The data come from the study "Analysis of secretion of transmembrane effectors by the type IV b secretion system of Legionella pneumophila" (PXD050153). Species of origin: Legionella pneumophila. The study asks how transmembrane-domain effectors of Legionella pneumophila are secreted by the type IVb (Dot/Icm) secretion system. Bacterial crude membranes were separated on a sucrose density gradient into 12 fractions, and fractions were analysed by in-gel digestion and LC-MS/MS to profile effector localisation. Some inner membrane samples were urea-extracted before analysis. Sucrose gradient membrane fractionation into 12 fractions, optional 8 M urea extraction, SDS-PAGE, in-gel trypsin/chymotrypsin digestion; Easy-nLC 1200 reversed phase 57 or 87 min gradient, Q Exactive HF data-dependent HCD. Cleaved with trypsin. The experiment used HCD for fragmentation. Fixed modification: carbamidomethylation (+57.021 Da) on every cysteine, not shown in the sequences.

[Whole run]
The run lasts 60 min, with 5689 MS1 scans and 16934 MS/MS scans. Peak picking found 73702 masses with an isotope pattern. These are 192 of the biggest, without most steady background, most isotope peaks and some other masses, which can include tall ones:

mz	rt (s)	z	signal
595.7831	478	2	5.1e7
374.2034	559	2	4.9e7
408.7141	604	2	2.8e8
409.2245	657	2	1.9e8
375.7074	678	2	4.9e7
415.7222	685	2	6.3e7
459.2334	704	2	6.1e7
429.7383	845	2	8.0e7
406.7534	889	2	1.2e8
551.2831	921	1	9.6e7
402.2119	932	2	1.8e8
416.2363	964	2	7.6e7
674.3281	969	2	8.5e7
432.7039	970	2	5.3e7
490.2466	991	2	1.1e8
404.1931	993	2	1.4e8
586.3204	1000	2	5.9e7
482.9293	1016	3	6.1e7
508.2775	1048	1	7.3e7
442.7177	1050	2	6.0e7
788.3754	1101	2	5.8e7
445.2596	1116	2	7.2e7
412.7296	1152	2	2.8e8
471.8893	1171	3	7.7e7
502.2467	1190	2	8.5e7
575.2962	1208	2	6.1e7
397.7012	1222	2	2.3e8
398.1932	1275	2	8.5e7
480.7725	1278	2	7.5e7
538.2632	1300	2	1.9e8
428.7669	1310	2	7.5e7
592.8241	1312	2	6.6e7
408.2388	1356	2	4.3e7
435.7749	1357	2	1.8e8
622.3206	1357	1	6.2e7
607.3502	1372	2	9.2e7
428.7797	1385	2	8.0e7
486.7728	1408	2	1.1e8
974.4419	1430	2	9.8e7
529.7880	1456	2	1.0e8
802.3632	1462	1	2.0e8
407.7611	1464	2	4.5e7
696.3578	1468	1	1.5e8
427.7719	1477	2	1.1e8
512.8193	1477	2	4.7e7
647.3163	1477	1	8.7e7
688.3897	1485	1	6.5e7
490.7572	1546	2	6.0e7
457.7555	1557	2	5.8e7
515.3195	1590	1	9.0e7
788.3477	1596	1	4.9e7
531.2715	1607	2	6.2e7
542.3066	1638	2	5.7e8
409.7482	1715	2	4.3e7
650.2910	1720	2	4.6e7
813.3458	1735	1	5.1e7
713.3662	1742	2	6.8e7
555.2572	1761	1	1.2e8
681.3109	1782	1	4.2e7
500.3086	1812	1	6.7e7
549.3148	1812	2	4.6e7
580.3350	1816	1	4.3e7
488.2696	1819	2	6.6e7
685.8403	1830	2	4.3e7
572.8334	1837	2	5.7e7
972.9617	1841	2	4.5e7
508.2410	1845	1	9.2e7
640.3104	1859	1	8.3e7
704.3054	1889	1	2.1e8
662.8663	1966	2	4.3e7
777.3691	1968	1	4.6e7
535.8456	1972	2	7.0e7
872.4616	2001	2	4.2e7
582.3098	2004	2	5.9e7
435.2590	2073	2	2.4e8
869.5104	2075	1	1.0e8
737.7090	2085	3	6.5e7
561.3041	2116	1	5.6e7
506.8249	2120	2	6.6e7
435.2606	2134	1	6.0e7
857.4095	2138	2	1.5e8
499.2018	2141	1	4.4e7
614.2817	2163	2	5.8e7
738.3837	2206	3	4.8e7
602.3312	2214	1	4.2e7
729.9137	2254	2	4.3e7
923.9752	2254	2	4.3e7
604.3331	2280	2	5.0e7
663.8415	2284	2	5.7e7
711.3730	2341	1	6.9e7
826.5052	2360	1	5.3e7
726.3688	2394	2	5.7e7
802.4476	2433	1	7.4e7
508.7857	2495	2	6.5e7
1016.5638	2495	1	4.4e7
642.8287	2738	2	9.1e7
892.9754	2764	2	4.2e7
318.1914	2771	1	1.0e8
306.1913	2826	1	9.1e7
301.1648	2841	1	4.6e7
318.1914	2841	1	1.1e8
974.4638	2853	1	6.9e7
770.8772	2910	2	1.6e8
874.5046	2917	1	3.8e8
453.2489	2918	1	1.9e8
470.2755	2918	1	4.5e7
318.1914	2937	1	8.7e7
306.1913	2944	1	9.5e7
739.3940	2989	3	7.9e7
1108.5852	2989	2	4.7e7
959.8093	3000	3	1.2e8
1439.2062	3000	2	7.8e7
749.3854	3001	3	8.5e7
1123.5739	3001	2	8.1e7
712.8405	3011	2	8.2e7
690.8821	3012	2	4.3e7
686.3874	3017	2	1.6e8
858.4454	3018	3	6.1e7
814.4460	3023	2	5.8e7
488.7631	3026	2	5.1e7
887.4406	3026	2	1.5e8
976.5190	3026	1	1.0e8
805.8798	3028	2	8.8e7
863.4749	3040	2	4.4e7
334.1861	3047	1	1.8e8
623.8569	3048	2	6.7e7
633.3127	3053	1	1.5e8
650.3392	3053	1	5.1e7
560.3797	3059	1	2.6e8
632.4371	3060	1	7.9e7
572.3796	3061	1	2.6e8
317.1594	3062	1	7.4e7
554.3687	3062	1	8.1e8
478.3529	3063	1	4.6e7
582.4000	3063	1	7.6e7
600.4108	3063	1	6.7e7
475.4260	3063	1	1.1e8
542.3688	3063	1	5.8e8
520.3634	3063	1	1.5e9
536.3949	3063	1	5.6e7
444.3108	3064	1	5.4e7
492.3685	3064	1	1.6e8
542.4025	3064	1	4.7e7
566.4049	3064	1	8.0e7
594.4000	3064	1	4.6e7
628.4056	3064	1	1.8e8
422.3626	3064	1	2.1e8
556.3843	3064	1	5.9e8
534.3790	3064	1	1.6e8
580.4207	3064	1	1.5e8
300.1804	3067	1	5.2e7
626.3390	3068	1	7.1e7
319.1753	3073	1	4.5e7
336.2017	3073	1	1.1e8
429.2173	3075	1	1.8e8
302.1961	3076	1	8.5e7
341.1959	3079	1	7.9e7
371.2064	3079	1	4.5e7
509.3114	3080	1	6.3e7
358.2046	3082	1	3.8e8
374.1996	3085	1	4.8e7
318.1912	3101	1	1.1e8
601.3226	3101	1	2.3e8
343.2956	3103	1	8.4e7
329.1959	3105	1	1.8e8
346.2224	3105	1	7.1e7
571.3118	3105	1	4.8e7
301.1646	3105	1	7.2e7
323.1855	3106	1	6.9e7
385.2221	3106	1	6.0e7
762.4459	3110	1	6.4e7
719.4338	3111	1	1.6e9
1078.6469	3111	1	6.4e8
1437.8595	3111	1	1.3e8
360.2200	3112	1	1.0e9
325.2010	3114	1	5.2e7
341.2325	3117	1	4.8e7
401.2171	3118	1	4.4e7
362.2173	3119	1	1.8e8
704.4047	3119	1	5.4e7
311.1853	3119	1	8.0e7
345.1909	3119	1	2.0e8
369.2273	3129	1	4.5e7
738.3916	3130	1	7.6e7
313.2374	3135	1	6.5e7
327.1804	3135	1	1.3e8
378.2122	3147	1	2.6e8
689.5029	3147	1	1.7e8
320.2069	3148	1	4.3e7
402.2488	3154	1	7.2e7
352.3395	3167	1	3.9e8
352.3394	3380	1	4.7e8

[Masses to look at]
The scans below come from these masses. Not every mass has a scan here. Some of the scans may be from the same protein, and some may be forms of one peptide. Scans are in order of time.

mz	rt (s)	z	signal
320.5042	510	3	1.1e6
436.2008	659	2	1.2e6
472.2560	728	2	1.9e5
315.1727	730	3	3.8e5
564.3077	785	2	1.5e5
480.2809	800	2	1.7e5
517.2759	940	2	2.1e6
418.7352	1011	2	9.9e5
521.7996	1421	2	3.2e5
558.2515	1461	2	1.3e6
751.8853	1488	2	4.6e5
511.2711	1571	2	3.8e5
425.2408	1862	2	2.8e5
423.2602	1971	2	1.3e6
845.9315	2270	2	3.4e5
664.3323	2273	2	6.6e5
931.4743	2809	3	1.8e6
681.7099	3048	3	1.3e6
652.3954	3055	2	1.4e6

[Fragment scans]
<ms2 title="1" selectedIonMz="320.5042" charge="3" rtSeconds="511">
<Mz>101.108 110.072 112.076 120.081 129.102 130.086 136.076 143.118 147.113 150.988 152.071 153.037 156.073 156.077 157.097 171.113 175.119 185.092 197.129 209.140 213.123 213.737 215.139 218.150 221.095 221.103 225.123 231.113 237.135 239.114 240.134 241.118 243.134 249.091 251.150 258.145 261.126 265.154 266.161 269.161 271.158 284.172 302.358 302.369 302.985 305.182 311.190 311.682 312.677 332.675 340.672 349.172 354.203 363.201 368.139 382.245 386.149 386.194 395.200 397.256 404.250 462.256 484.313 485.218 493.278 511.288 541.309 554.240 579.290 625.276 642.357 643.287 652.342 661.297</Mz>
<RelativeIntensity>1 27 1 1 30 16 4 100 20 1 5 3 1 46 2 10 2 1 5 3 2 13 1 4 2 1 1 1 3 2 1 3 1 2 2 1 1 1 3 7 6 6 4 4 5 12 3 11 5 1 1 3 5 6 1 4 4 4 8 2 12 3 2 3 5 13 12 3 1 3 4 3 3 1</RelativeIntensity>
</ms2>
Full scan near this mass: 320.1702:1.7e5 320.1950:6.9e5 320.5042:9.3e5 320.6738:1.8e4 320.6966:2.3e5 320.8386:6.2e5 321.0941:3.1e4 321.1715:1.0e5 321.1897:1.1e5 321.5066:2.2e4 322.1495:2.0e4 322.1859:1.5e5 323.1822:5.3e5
Fragment matches: y1 147.113; y2 218.150; y3 305.182; y4 404.250; y5 541.309; y5^2 271.158; y6 642.357; y7^2 395.200; b2 171.113; y1-18 129.102; y1-17 130.086; y6-18^2 312.677; y7-64^2 363.201; y7-18^2 386.194; a2 143.118; int. HV-28 209.140; int. M(ox)T-28 221.095; int. TH-18 221.103; int. HV 237.135; int. TH 239.114; int. VSA-18 240.134; int. M(ox)T 249.091; int. VSA 258.145; int. IM(ox) 261.126; int. M(ox)TH-18 368.139; int. M(ox)TH 386.149; int. M(ox)THV 485.218; immonium K 101.108; immonium H 110.072
Hits:
1) GIM(ox)THVSAK (0.99)
From: Small ribosomal subunit protein uS8 (rpsH, Q5ZYM9)

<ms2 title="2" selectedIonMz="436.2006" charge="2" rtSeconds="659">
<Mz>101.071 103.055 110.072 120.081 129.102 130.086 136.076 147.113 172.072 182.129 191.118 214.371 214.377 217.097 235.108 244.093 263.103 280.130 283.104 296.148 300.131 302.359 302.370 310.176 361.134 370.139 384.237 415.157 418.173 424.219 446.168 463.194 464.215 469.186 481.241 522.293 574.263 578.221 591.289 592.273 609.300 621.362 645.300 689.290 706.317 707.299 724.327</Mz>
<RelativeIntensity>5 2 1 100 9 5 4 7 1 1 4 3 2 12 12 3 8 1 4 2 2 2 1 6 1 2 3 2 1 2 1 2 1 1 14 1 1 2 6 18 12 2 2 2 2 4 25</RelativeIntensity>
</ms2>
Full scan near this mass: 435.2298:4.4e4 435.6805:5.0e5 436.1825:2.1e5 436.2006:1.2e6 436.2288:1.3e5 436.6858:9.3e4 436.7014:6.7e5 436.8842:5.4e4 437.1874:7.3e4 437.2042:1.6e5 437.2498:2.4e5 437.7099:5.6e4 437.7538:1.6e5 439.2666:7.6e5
Fragment matches: y1 147.113; y2 310.176; y3 424.219; y4 481.241; y5 609.300; y6 724.327; b2 263.103; y1-18 129.102; y1-17 130.086; y4-17 464.215; y5-17 592.273; y6-18 706.317; y6-17 707.299; a2 235.108; int. GN 172.072; int. DQ 244.093; int. QGN 300.131; int. DQGN 415.157; int. QGNY 463.194; immonium Q 101.071; immonium F 120.081; immonium Y 136.076
Hits:
1) FDQGNYK (0.99)
From: Opacity protein-like surface antigen (JBJ86_09400, A0A378K2V1)

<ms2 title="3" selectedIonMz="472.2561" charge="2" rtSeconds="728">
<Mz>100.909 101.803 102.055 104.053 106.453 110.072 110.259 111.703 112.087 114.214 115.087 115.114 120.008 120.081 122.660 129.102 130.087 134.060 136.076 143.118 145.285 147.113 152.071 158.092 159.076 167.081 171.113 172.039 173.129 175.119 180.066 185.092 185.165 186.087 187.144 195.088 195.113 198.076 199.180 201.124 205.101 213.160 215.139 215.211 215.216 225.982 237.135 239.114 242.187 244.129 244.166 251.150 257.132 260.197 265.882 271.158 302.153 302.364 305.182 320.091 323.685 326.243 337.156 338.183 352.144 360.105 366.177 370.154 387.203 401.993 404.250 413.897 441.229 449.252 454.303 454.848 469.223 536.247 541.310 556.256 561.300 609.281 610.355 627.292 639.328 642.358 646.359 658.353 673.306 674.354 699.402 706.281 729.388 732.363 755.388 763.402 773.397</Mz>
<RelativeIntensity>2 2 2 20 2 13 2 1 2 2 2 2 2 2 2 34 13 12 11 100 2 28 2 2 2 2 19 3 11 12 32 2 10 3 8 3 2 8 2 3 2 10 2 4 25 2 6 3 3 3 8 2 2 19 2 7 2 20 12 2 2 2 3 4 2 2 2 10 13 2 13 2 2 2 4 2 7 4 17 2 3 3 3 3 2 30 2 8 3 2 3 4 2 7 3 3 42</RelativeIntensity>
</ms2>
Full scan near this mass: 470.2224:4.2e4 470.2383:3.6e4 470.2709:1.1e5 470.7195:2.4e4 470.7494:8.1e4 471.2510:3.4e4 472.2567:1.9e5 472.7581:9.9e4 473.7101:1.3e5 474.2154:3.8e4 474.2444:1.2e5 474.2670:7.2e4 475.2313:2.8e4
Compared with scan 1, the neutral mass is about 15.99 Da lighter. The peaks in common include that scan's b2, y1, y3, y4, y5, y5^2 and y6. Moved by the same mass, divided by the ion's charge: scan 1's y7^2 to 387.203.
Fragment matches: y1 147.113; y3 305.182; y4 404.250; y5 541.310; y5^2 271.158; y6 642.358; y7 773.397; y7^2 387.203; b2 171.113; b3 302.153; b6 639.328; y1-18 129.102; y1-17 130.087; y2-17 201.124; y7-18 755.388; a2 143.118; int. SA 159.076; int. HV 237.135; int. TH 239.114; int. THV 338.183; int. MTH-18 352.144; int. MTH 370.154; int. MTHV 469.223; immonium M 104.053; immonium H 110.072
Hits:
1) GIMTHVSAK (0.99)
From: Small ribosomal subunit protein uS8 (rpsH, Q5ZYM9)

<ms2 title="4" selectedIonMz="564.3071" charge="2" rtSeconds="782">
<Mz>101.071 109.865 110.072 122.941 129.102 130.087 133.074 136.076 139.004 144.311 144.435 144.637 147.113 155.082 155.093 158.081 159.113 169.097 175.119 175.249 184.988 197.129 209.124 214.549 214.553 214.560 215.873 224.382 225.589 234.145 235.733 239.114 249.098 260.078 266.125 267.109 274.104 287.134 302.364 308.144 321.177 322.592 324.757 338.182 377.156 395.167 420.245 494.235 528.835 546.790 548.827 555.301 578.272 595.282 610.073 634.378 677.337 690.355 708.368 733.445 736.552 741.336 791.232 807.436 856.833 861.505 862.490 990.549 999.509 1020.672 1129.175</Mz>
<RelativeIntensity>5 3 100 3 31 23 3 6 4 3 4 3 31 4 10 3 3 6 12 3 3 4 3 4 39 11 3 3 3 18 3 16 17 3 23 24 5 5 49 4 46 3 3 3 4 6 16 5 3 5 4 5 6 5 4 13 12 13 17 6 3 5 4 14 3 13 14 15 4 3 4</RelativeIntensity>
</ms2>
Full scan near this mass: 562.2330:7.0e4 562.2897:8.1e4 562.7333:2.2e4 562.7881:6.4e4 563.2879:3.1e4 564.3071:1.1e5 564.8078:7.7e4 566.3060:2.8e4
Fragment matches: y1 147.113; y2 234.145; y3 321.177; y4 420.245; y6 634.378; y7 733.445; y8 862.490; y9 990.549; b2 266.125; b3 395.167; b4 494.235; b5 595.282; b6 708.368; b7 807.436; y1-18 129.102; y1-17 130.087; b2-17 249.098; b3-18 377.156; b6-18 690.355; prec-18^2 555.301; immonium Q 101.071; immonium H 110.072
Hits:
1) HQQ(deam)VTLVSSK (0.65)
2) HQ(deam)QVTLVSSK (0.35)
Too few site-determining ions to place the modification firmly.
From: Small ribosomal subunit protein uS8 (rpsH, Q5ZYM9)

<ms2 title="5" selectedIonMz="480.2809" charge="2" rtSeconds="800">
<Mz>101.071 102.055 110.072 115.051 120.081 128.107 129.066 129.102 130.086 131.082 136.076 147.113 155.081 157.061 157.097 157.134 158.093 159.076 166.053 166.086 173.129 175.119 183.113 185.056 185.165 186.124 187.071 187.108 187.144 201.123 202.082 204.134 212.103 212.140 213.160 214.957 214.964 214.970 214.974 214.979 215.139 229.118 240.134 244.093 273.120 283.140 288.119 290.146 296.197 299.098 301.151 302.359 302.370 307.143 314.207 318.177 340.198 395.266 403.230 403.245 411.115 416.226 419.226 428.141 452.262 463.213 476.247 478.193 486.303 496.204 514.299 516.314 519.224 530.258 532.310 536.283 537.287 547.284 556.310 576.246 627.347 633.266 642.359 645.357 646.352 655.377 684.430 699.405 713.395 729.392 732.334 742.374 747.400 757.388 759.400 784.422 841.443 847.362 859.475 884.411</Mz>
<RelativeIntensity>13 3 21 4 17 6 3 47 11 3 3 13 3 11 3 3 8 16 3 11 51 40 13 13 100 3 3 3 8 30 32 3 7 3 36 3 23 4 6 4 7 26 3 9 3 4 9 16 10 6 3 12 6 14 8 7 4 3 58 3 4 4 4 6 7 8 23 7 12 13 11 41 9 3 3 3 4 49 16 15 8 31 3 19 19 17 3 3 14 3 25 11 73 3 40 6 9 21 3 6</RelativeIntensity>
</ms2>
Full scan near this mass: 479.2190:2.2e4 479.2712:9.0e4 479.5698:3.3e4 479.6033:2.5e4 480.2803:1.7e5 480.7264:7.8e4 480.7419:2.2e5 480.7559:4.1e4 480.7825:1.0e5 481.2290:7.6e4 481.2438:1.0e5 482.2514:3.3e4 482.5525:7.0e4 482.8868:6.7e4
Fragment matches: y1 147.113; y2 204.134; y3 318.177; y4 419.226; y5 476.247; y6 547.284; y7 646.352; y8 747.400; b2 213.160; b3 314.207; y1-18 129.102; y1-17 130.086; y2-18 186.124; y2-17 187.108; y3-17 301.151; y6-17 530.258; y8-18 729.392; b3-18 296.197; b4-18 395.266; a2 185.165; int. GTN 273.120
Hits:
1) VITVAGTNGK (0.99)
From: Dihydrofolate synthase/folylpolyglutamate synthase (C3928_06720, A0A2S6EZ64)
Likely interfering peptide: SNNEIIDR, charge 2, m/z 480.74; its peaks: y1 175.119; b2 202.082; y2 290.146; y3 403.230; y4 516.314; y5 645.357; y6 759.400

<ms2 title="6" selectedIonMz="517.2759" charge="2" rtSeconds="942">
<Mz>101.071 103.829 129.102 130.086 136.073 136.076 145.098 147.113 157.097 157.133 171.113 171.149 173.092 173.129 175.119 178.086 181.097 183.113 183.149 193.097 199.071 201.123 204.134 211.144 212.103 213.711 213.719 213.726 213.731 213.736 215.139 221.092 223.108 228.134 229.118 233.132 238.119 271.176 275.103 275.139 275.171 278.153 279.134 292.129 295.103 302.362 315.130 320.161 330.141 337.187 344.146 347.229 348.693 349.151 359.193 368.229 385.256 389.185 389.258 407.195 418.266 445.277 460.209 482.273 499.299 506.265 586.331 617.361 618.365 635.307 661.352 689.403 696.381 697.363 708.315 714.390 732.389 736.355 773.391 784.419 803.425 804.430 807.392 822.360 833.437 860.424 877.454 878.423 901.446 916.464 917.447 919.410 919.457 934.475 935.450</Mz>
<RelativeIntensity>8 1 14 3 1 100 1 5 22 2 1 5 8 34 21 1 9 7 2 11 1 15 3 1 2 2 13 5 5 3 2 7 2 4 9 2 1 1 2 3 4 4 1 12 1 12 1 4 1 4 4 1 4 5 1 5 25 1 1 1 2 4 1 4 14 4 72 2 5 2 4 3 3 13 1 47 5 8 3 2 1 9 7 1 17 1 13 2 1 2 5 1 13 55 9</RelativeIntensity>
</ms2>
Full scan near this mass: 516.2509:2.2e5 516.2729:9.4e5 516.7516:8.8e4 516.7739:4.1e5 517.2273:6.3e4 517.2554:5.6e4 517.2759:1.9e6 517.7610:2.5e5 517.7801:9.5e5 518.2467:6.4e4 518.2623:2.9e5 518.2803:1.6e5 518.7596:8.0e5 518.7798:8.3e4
Fragment matches: y1 175.119; y3 385.256; y4 499.299; y5 586.331; y6 714.390; y7 877.454; y8 934.475; b2 157.097; b3 320.161; y2-17 271.176; y3-17 368.229; y4-17 482.273; y6-18 696.381; y6-17 697.363; y6-18^2 348.693; y7-17 860.424; y8-18 916.464; y8-17 917.447; a2 129.102; int. PI-28 183.149; int. GY-28 193.097; int. PI 211.144; int. NP 212.103; int. GY 221.092; int. YQ 292.129; int. QSN 330.141; int. GYQ 349.151; immonium Q 101.071; immonium Y 136.076
Hits:
1) VGYQSNPIR (0.99)
From: Opacity protein-like surface antigen (JBJ86_09400, A0A378K2V1)
Likely interfering peptide: VGAATEVEMK, charge 2, m/z 517.76; its peaks: y1 147.113; b3 228.134; y2 278.153; y3 407.195; y4 506.265; y5 635.307; y6 736.355; y7 807.392; y8 878.423; y9 935.450

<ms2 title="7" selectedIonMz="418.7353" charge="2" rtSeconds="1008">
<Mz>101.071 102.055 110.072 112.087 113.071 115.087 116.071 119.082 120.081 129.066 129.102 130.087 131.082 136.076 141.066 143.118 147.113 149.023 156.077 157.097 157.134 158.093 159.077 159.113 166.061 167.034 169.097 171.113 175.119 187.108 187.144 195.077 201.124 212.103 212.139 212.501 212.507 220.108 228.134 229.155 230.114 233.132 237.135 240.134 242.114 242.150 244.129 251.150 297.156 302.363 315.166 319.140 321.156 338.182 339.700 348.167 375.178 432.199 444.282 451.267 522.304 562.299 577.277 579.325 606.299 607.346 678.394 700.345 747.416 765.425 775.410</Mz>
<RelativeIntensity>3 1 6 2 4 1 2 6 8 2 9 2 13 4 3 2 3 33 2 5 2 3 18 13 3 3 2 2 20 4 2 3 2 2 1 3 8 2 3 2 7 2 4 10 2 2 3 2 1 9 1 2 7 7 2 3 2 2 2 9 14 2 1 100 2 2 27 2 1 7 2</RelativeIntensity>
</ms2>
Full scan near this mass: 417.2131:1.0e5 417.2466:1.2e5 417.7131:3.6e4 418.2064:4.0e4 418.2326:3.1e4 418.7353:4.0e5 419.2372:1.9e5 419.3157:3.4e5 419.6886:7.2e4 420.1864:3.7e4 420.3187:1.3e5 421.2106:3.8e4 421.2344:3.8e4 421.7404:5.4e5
Fragment matches: y1 175.119; y2 338.182; y3 451.267; y4 522.304; y5 579.325; y6 678.394; y6^2 339.700; y7 765.425; b2 159.077; b4 315.166; y1-17 158.093; y2-17 321.156; y5-17 562.299; y7-18 747.416; b2-18 141.066; b3-18 240.134; b4-18 297.156; a2 131.082; int. GA-28 101.071; int. GA 129.066; int. VG-28 129.102; int. VG 157.097; int. SV-28 159.113; int. SV-18 169.097; int. SV 187.108; int. VGA 228.134; int. GAI 242.150; int. SVG 244.129; immonium R-17 112.087; immonium Y 136.076
Hits:
1) ASVGAIYR (0.99)
From: Opacity protein-like surface antigen (JBJ86_09400, A0A378K2V1)

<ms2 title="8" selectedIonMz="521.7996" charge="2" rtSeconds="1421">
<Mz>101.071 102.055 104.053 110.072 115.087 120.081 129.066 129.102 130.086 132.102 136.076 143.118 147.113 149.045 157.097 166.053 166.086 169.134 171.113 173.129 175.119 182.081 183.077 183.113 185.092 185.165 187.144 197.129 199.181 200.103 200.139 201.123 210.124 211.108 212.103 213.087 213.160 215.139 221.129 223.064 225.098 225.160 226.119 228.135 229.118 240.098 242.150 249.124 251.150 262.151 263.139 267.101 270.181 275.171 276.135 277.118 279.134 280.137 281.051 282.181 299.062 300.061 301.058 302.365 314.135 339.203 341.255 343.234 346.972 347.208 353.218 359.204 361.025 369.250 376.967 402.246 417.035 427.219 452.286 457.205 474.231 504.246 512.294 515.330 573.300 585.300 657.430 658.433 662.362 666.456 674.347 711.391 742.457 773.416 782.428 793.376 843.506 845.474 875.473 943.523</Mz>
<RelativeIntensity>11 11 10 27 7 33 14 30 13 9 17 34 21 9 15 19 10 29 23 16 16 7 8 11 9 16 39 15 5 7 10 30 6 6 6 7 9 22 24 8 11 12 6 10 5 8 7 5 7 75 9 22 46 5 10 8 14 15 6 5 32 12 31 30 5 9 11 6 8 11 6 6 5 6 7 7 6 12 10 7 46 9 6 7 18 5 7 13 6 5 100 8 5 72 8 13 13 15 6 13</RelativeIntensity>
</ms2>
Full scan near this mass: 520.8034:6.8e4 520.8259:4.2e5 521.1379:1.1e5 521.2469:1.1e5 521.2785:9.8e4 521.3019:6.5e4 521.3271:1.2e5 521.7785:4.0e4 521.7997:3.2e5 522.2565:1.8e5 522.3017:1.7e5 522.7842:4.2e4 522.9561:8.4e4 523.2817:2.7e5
Fragment matches: y1 175.119; y2 262.151; y4 474.231; y5 573.300; y6 674.347; y7 773.416; y9 943.523; b2 157.097; b3 270.181; b4 369.250; y4-17 457.205; b5-18 452.286; a2 129.102; a4 341.255
Hits:
1) VGIVTVPDSR (0.99)
From: Ribosome-binding ATPase YchF (engD, A0A378KC87)

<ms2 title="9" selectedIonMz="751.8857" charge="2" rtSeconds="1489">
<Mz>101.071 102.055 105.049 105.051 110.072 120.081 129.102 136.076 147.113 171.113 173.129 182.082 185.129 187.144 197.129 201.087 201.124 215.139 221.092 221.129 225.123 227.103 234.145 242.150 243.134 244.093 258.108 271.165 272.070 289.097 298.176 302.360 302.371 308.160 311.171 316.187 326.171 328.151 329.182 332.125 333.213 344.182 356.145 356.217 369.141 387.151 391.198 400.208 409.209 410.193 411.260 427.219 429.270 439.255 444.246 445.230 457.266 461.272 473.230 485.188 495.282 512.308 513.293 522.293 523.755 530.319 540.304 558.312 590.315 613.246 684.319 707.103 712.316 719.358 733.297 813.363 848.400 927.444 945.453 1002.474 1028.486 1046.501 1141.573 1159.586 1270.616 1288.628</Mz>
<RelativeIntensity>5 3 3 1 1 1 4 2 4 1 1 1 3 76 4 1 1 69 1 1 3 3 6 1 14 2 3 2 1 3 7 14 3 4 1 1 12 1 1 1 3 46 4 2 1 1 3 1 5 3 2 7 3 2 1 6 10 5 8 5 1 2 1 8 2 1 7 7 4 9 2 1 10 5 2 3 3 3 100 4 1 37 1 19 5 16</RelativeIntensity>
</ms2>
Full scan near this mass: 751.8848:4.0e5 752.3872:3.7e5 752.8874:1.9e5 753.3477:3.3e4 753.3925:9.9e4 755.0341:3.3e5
Fragment matches: y1 147.113; y2 234.145; y3 333.213; y4 461.272; y5 590.315; y6 719.358; y7 848.400; y8 945.453; y8^2 473.230; y9 1046.501; y9^2 523.755; y10 1159.586; y11 1288.628; b2 215.139; b3 344.182; b4 457.266; b5 558.312; y1-18 129.102; y4-17 444.246; y8-18 927.444; y9-18 1028.486; y10-18 1141.573; y11-18 1270.616; b2-18 197.129; b3-18 326.171; b4-18 439.255; b5-18 540.304; a2 187.144; a3 316.187; a4 429.270; a5 530.319; int. LE-18 225.123; int. PE 227.103; int. LE 243.134; int. EQ 258.108; int. TPE 328.151; int. PEE 356.145; int. LEL 356.217; int. EEQ-18 369.141; int. EEQ 387.151; int. PEEE 485.188; int. PEEEQ 613.246; int. PEEEQV 712.316; immonium Q 101.071; immonium E 102.055
Hits:
1) TLELTPEEEQVSK (0.99)
From: Ribosome-binding ATPase YchF (engD, A0A378KC87)

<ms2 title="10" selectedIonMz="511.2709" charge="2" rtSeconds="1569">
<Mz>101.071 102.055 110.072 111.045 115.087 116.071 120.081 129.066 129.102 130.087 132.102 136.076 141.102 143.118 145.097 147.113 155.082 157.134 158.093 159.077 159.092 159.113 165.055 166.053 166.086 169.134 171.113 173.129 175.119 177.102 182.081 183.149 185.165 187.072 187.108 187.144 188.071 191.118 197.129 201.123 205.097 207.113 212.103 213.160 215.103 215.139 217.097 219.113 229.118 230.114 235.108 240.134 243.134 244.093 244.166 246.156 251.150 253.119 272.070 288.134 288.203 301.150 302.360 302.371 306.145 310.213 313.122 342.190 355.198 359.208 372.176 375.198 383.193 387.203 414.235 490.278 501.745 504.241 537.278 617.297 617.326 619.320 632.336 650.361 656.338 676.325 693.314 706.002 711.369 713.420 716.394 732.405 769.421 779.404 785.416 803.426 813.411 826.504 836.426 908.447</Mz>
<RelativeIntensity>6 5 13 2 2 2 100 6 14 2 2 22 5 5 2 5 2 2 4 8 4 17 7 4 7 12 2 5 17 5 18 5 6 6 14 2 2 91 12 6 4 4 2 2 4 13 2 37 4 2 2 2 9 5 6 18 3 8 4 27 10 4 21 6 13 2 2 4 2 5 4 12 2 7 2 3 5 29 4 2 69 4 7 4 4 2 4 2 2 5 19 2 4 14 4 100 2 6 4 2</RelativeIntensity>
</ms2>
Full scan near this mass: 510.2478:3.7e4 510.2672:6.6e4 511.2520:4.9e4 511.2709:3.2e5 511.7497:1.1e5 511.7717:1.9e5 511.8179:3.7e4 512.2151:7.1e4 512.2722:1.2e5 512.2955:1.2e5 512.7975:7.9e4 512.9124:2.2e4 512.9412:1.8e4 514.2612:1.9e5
Fragment matches: y1 175.119; y2 246.156; y3 375.198; y4 504.241; y5 617.326; y6 716.394; y7 803.426; b2 219.113; b3 306.145; y1-17 158.093; y7-18 785.416; b3-18 288.134; b4-18 387.203; a2 191.118; int. SV-28 159.113; int. VI-28 185.165; int. SV 187.108; int. FS-28 207.113; int. VI 213.160; int. IE-28 215.139; int. FS-18 217.097; int. FS 235.108; int. IE 243.134; int. IEE 372.176; immonium E 102.055; immonium F 120.081
Hits:
1) AFSVIEEAR (0.99)
From: Dihydrofolate synthase/folylpolyglutamate synthase (C3928_06720, A0A2S6EZ64)
Likely interfering peptide: DAGFSAADLR, charge 2, m/z 511.75; its peaks: b2 187.072; b3 244.093; y2 288.203; y6 632.336; y7 779.404; y8 836.426

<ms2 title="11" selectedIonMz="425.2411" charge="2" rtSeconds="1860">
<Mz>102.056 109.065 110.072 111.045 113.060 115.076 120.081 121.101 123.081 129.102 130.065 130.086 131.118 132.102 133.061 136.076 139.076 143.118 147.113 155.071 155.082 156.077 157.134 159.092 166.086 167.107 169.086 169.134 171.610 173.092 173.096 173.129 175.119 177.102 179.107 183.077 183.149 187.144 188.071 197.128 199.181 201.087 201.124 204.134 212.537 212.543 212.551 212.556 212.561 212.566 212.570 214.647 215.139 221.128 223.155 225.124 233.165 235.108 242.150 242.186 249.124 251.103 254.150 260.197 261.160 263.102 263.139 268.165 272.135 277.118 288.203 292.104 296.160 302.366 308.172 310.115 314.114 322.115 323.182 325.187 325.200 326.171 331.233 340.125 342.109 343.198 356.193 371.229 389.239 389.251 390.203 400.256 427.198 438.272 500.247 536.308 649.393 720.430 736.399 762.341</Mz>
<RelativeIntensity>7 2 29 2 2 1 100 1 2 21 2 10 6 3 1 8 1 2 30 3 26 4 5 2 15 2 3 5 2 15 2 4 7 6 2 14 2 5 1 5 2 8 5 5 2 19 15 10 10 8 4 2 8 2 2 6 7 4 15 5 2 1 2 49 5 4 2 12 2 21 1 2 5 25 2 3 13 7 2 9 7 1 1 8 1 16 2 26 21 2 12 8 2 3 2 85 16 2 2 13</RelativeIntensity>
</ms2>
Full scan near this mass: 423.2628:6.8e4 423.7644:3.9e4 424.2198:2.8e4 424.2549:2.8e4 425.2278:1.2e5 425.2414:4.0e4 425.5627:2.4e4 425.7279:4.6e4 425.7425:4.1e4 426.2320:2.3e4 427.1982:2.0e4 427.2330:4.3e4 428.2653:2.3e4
Fragment matches: y1 147.113; y2 260.197; y3 389.239; y4 536.308; y5 649.393; y5^2 325.200; y6 720.430; b2 201.087; y1-18 129.102; y1-17 130.086; y2-18 242.186; y3-18 371.229; b2-18 183.077; b3-18 296.160; a1 102.056; a2 173.092; int. IF-28 233.165; int. FE-28 249.124; int. IF 261.160; int. FE 277.118; int. IFE 390.203; immonium F 120.081
Hits:
1) EAIFELK (0.65)
2) EALFELK (0.30)
Leucine and isoleucine cannot be told apart here.
From: Ribosome-binding ATPase YchF (engD, A0A378KC87)

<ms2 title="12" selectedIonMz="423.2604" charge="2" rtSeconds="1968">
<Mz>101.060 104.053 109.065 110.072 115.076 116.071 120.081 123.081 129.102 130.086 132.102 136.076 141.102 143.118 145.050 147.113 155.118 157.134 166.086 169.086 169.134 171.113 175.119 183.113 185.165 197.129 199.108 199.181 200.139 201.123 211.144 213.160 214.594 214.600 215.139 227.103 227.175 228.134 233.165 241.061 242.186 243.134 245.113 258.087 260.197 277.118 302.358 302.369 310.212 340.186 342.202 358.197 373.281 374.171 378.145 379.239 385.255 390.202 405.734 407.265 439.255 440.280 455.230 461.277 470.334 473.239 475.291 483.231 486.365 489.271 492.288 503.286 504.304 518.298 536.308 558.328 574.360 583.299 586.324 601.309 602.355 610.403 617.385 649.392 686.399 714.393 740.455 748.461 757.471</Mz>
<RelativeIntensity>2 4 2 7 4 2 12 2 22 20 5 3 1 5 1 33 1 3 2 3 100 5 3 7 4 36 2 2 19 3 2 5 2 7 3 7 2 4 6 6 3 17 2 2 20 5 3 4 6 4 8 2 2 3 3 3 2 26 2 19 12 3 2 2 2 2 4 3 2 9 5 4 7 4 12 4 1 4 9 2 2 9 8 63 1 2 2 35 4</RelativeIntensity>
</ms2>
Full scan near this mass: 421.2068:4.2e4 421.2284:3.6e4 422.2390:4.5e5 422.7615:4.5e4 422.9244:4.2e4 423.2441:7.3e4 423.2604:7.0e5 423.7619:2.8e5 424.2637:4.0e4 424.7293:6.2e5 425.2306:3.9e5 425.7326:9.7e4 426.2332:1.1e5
Fragment matches: y1 147.113; y2 260.197; y3 407.265; y4 536.308; y5 649.392; y6 748.461; b2 197.129; b3 310.212; b4 439.255; b5 586.324; y1-18 129.102; y1-17 130.086; y2-18 242.186; y4-18 518.298; a2 169.134; a5 558.328; int. VI-28 185.165; int. VI 213.160; int. IE-28 215.139; int. IE 243.134; int. EF 277.118; int. VIE 342.202; int. IEF 390.202; int. VIEF 489.271; int. IEFI 503.286; immonium F 120.081
Hits:
1) PVIEFIK (0.99)
From: Small ribosomal subunit protein uS8 (rpsH, Q5ZYM9)

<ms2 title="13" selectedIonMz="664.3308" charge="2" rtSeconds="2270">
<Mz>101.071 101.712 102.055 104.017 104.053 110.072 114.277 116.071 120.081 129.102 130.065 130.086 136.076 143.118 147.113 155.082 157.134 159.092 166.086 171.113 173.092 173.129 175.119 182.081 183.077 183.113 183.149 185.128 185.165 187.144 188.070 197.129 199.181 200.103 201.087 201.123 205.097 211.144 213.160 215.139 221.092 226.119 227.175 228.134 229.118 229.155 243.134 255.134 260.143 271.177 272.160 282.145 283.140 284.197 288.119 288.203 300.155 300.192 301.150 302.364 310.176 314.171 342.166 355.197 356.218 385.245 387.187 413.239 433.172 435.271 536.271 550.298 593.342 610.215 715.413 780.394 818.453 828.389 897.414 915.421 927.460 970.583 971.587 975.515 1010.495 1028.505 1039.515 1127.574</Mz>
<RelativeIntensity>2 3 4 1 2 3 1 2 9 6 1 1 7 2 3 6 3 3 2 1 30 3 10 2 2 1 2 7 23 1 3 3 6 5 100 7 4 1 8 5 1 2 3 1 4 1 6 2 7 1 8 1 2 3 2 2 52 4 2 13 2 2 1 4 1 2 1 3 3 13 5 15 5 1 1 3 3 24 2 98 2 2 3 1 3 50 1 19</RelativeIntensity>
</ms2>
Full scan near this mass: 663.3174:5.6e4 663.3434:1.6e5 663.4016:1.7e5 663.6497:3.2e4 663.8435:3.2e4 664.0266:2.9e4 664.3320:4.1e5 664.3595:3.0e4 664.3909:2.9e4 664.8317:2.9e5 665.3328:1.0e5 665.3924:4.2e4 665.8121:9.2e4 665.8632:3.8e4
Fragment matches: y1 175.119; y2 288.203; y3 435.271; y4 550.298; y6 828.389; y7 915.421; y8 1028.505; y9 1127.574; b2 201.087; b3 300.155; b4 413.239; y2-17 271.177; y7-18 897.414; y8-18 1010.495; b2-18 183.077; b3-18 282.145; a2 173.092; a3 272.160; a4 385.245; int. IS-28 173.129; int. IS-18 183.113; int. VI-28 185.165; int. IS 201.123; int. VI 213.160; int. EV 229.118; int. VIS 300.192; immonium E 102.055; immonium F 120.081; immonium Y 136.076
Hits:
1) AEVISYDDFIR (0.99)
From: Ribosome-binding ATPase YchF (engD, A0A378KC87)

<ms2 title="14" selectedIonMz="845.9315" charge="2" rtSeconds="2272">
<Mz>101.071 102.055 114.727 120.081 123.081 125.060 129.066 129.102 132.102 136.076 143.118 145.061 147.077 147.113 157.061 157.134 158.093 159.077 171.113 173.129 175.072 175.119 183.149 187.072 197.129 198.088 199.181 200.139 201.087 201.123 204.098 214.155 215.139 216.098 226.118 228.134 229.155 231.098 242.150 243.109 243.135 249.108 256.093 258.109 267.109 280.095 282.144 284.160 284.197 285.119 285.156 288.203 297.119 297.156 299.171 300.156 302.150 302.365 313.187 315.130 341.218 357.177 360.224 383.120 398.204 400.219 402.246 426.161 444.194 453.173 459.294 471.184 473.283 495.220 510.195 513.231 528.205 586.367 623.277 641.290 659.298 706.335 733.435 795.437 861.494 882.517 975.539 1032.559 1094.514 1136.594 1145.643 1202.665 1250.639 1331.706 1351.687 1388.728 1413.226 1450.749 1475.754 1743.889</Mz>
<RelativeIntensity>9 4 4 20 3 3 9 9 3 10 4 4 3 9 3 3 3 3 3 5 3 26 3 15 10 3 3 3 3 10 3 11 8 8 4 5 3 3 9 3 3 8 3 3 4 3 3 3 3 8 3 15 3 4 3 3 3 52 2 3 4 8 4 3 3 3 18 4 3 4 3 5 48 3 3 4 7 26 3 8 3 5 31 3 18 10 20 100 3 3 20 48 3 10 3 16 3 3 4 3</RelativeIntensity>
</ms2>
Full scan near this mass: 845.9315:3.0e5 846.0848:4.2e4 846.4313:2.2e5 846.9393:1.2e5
Fragment matches: y1 175.119; y2 288.203; y3 402.246; y4 473.283; y5 586.367; y6 733.435; y7 861.494; y8 975.539; y9 1032.559; y10 1145.643; y11 1202.665; y12 1331.706; y13 1388.728; y14 1475.754; b2 129.066; b3 216.098; b8 659.298; y1-17 158.093; b3-18 198.088; b4-18 285.119; b6-18 471.184; b7-18 528.205; b8-18 641.290; a2 101.071; int. GL-28 143.118; int. SG 145.061; int. SS-28 147.077; int. SS-18 157.061; int. AS 159.077; int. GL 171.113; int. SS 175.072; int. GE 187.072; int. NI-28 200.139; int. NI 228.134; int. NQ 243.109; int. EGL-18 282.144; int. LGN 285.156; int. LAN 299.171; int. EGL 300.156; int. GEGL 357.177; immonium E 102.055; immonium F 120.081
Hits:
1) GASSGEGLGNQFLANIR (0.99)
From: Ribosome-binding ATPase YchF (engD, A0A378KC87)

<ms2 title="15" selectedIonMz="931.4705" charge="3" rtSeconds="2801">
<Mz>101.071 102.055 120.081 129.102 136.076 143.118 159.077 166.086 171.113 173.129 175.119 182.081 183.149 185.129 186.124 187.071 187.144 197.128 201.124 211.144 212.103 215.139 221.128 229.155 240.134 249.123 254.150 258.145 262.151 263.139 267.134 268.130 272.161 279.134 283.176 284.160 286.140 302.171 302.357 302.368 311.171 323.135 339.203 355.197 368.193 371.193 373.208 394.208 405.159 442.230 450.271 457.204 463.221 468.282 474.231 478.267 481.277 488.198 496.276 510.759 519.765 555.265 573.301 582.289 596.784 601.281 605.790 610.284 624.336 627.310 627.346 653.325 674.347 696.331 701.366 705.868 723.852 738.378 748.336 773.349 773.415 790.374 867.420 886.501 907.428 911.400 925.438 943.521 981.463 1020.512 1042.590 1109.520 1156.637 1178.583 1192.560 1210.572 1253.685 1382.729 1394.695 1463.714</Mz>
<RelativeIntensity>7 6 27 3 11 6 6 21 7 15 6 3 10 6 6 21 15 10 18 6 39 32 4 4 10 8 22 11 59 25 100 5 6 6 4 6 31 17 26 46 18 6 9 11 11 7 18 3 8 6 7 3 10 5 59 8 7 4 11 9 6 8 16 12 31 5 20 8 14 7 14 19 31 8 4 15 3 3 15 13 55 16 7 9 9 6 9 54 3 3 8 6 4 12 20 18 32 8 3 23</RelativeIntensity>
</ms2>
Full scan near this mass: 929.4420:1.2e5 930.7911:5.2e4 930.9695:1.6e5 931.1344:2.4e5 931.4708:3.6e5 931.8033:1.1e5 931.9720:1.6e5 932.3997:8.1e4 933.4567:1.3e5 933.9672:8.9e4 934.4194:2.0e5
Fragment matches: y1 175.119; y2 262.151; y4 474.231; y5 573.301; y6 674.347; y7 773.415; y8 886.501; y9 943.521; y10 1042.590; y11 1156.637; y12 1253.685; y12^2 627.346; y13 1382.729; b4 371.193; b5 442.230; b7 627.310; b8 790.374; y4-17 457.204; b7-17 610.284; b8-17 773.349; a2 101.071; int. PNV 311.171; int. PNVG 368.193; int. PFC 405.159; int. PNVGI 481.277; int. PFCTIE 748.336; immonium E 102.055; immonium F 120.081; immonium Y 136.076
Hits:
1) AGIEAANYPFCTIEPNVGIVTVPDSR isolated at M+2 (0.99)
From: Ribosome-binding ATPase YchF (engD, A0A378KC87)

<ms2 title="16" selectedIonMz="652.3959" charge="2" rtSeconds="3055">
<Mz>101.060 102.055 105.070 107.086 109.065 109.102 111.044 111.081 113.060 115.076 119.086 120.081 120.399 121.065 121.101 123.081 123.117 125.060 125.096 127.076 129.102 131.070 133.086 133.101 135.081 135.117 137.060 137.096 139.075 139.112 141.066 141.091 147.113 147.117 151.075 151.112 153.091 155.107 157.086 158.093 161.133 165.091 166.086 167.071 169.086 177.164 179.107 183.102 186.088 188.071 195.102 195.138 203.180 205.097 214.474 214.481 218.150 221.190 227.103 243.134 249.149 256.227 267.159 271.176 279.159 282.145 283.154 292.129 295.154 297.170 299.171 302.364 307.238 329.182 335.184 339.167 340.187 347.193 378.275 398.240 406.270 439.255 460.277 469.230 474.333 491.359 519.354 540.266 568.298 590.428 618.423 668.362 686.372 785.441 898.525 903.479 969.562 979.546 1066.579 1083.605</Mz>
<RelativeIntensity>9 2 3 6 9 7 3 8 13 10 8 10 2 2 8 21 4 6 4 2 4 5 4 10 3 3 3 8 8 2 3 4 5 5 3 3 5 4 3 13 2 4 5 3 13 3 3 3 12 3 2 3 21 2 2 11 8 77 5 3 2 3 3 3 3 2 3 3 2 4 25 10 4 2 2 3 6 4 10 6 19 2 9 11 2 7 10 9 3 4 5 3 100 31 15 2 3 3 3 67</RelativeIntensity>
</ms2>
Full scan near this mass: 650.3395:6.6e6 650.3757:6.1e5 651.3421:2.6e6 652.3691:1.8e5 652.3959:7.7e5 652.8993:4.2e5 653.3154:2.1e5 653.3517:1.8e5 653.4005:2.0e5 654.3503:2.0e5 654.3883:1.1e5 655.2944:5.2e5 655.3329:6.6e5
Fragment matches: no ion series assigned
Hits: not identified

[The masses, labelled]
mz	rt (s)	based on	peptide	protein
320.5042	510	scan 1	GIM(ox)THVSAK	rpsH
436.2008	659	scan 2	FDQGNYK	Opacity protein-like surface antigen (A0A378K2V1)
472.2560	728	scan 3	GIMTHVSAK	rpsH
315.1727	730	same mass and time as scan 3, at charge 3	GIMTHVSAK	rpsH
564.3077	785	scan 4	HQQ(deam)VTLVSSK (site uncertain)	rpsH
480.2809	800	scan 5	VITVAGTNGK	Dihydrofolate synthase/folylpolyglutamate synthase (A0A2S6EZ64)
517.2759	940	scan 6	VGYQSNPIR	Opacity protein-like surface antigen (A0A378K2V1)
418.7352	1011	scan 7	ASVGAIYR	Opacity protein-like surface antigen (A0A378K2V1)
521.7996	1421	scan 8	VGIVTVPDSR	engD
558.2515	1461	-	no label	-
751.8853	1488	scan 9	TLELTPEEEQVSK	engD
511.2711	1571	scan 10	AFSVIEEAR	Dihydrofolate synthase/folylpolyglutamate synthase (A0A2S6EZ64)
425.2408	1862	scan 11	EAIFELK (I or L uncertain)	engD
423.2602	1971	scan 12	PVIEFIK	rpsH
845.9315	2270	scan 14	GASSGEGLGNQFLANIR	engD
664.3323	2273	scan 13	AEVISYDDFIR	engD
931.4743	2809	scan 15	AGIEAANYPFCTIEPNVGIVTVPDSR isolated at M+2	engD
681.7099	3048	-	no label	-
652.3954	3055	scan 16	no label	-

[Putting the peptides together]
- Scans 1, 3, 4 and 12: 3 peptides of Small ribosomal subunit protein uS8 (rpsH, Q5ZYM9). These scans cover residues 22-31, 72-78 and 110-118 of its 131 residues.
- Scans 2, 6 and 7: 3 peptides of Opacity protein-like surface antigen (JBJ86_09400, A0A378K2V1). These scans cover residues 64-72 and 198-212 of its 212 residues.
- Scans 5 and 10: 2 peptides of Dihydrofolate synthase/folylpolyglutamate synthase (C3928_06720, A0A2S6EZ64). These scans cover residues 48-57 and 105-113 of its 428 residues.
- Scans 8, 9, 11, 13, 14 and 15: 6 peptides of Ribosome-binding ATPase YchF (engD, A0A378KC87). These scans cover residues 25-50, 79-95, 157-163, 180-192 and 319-329 of its 363 residues.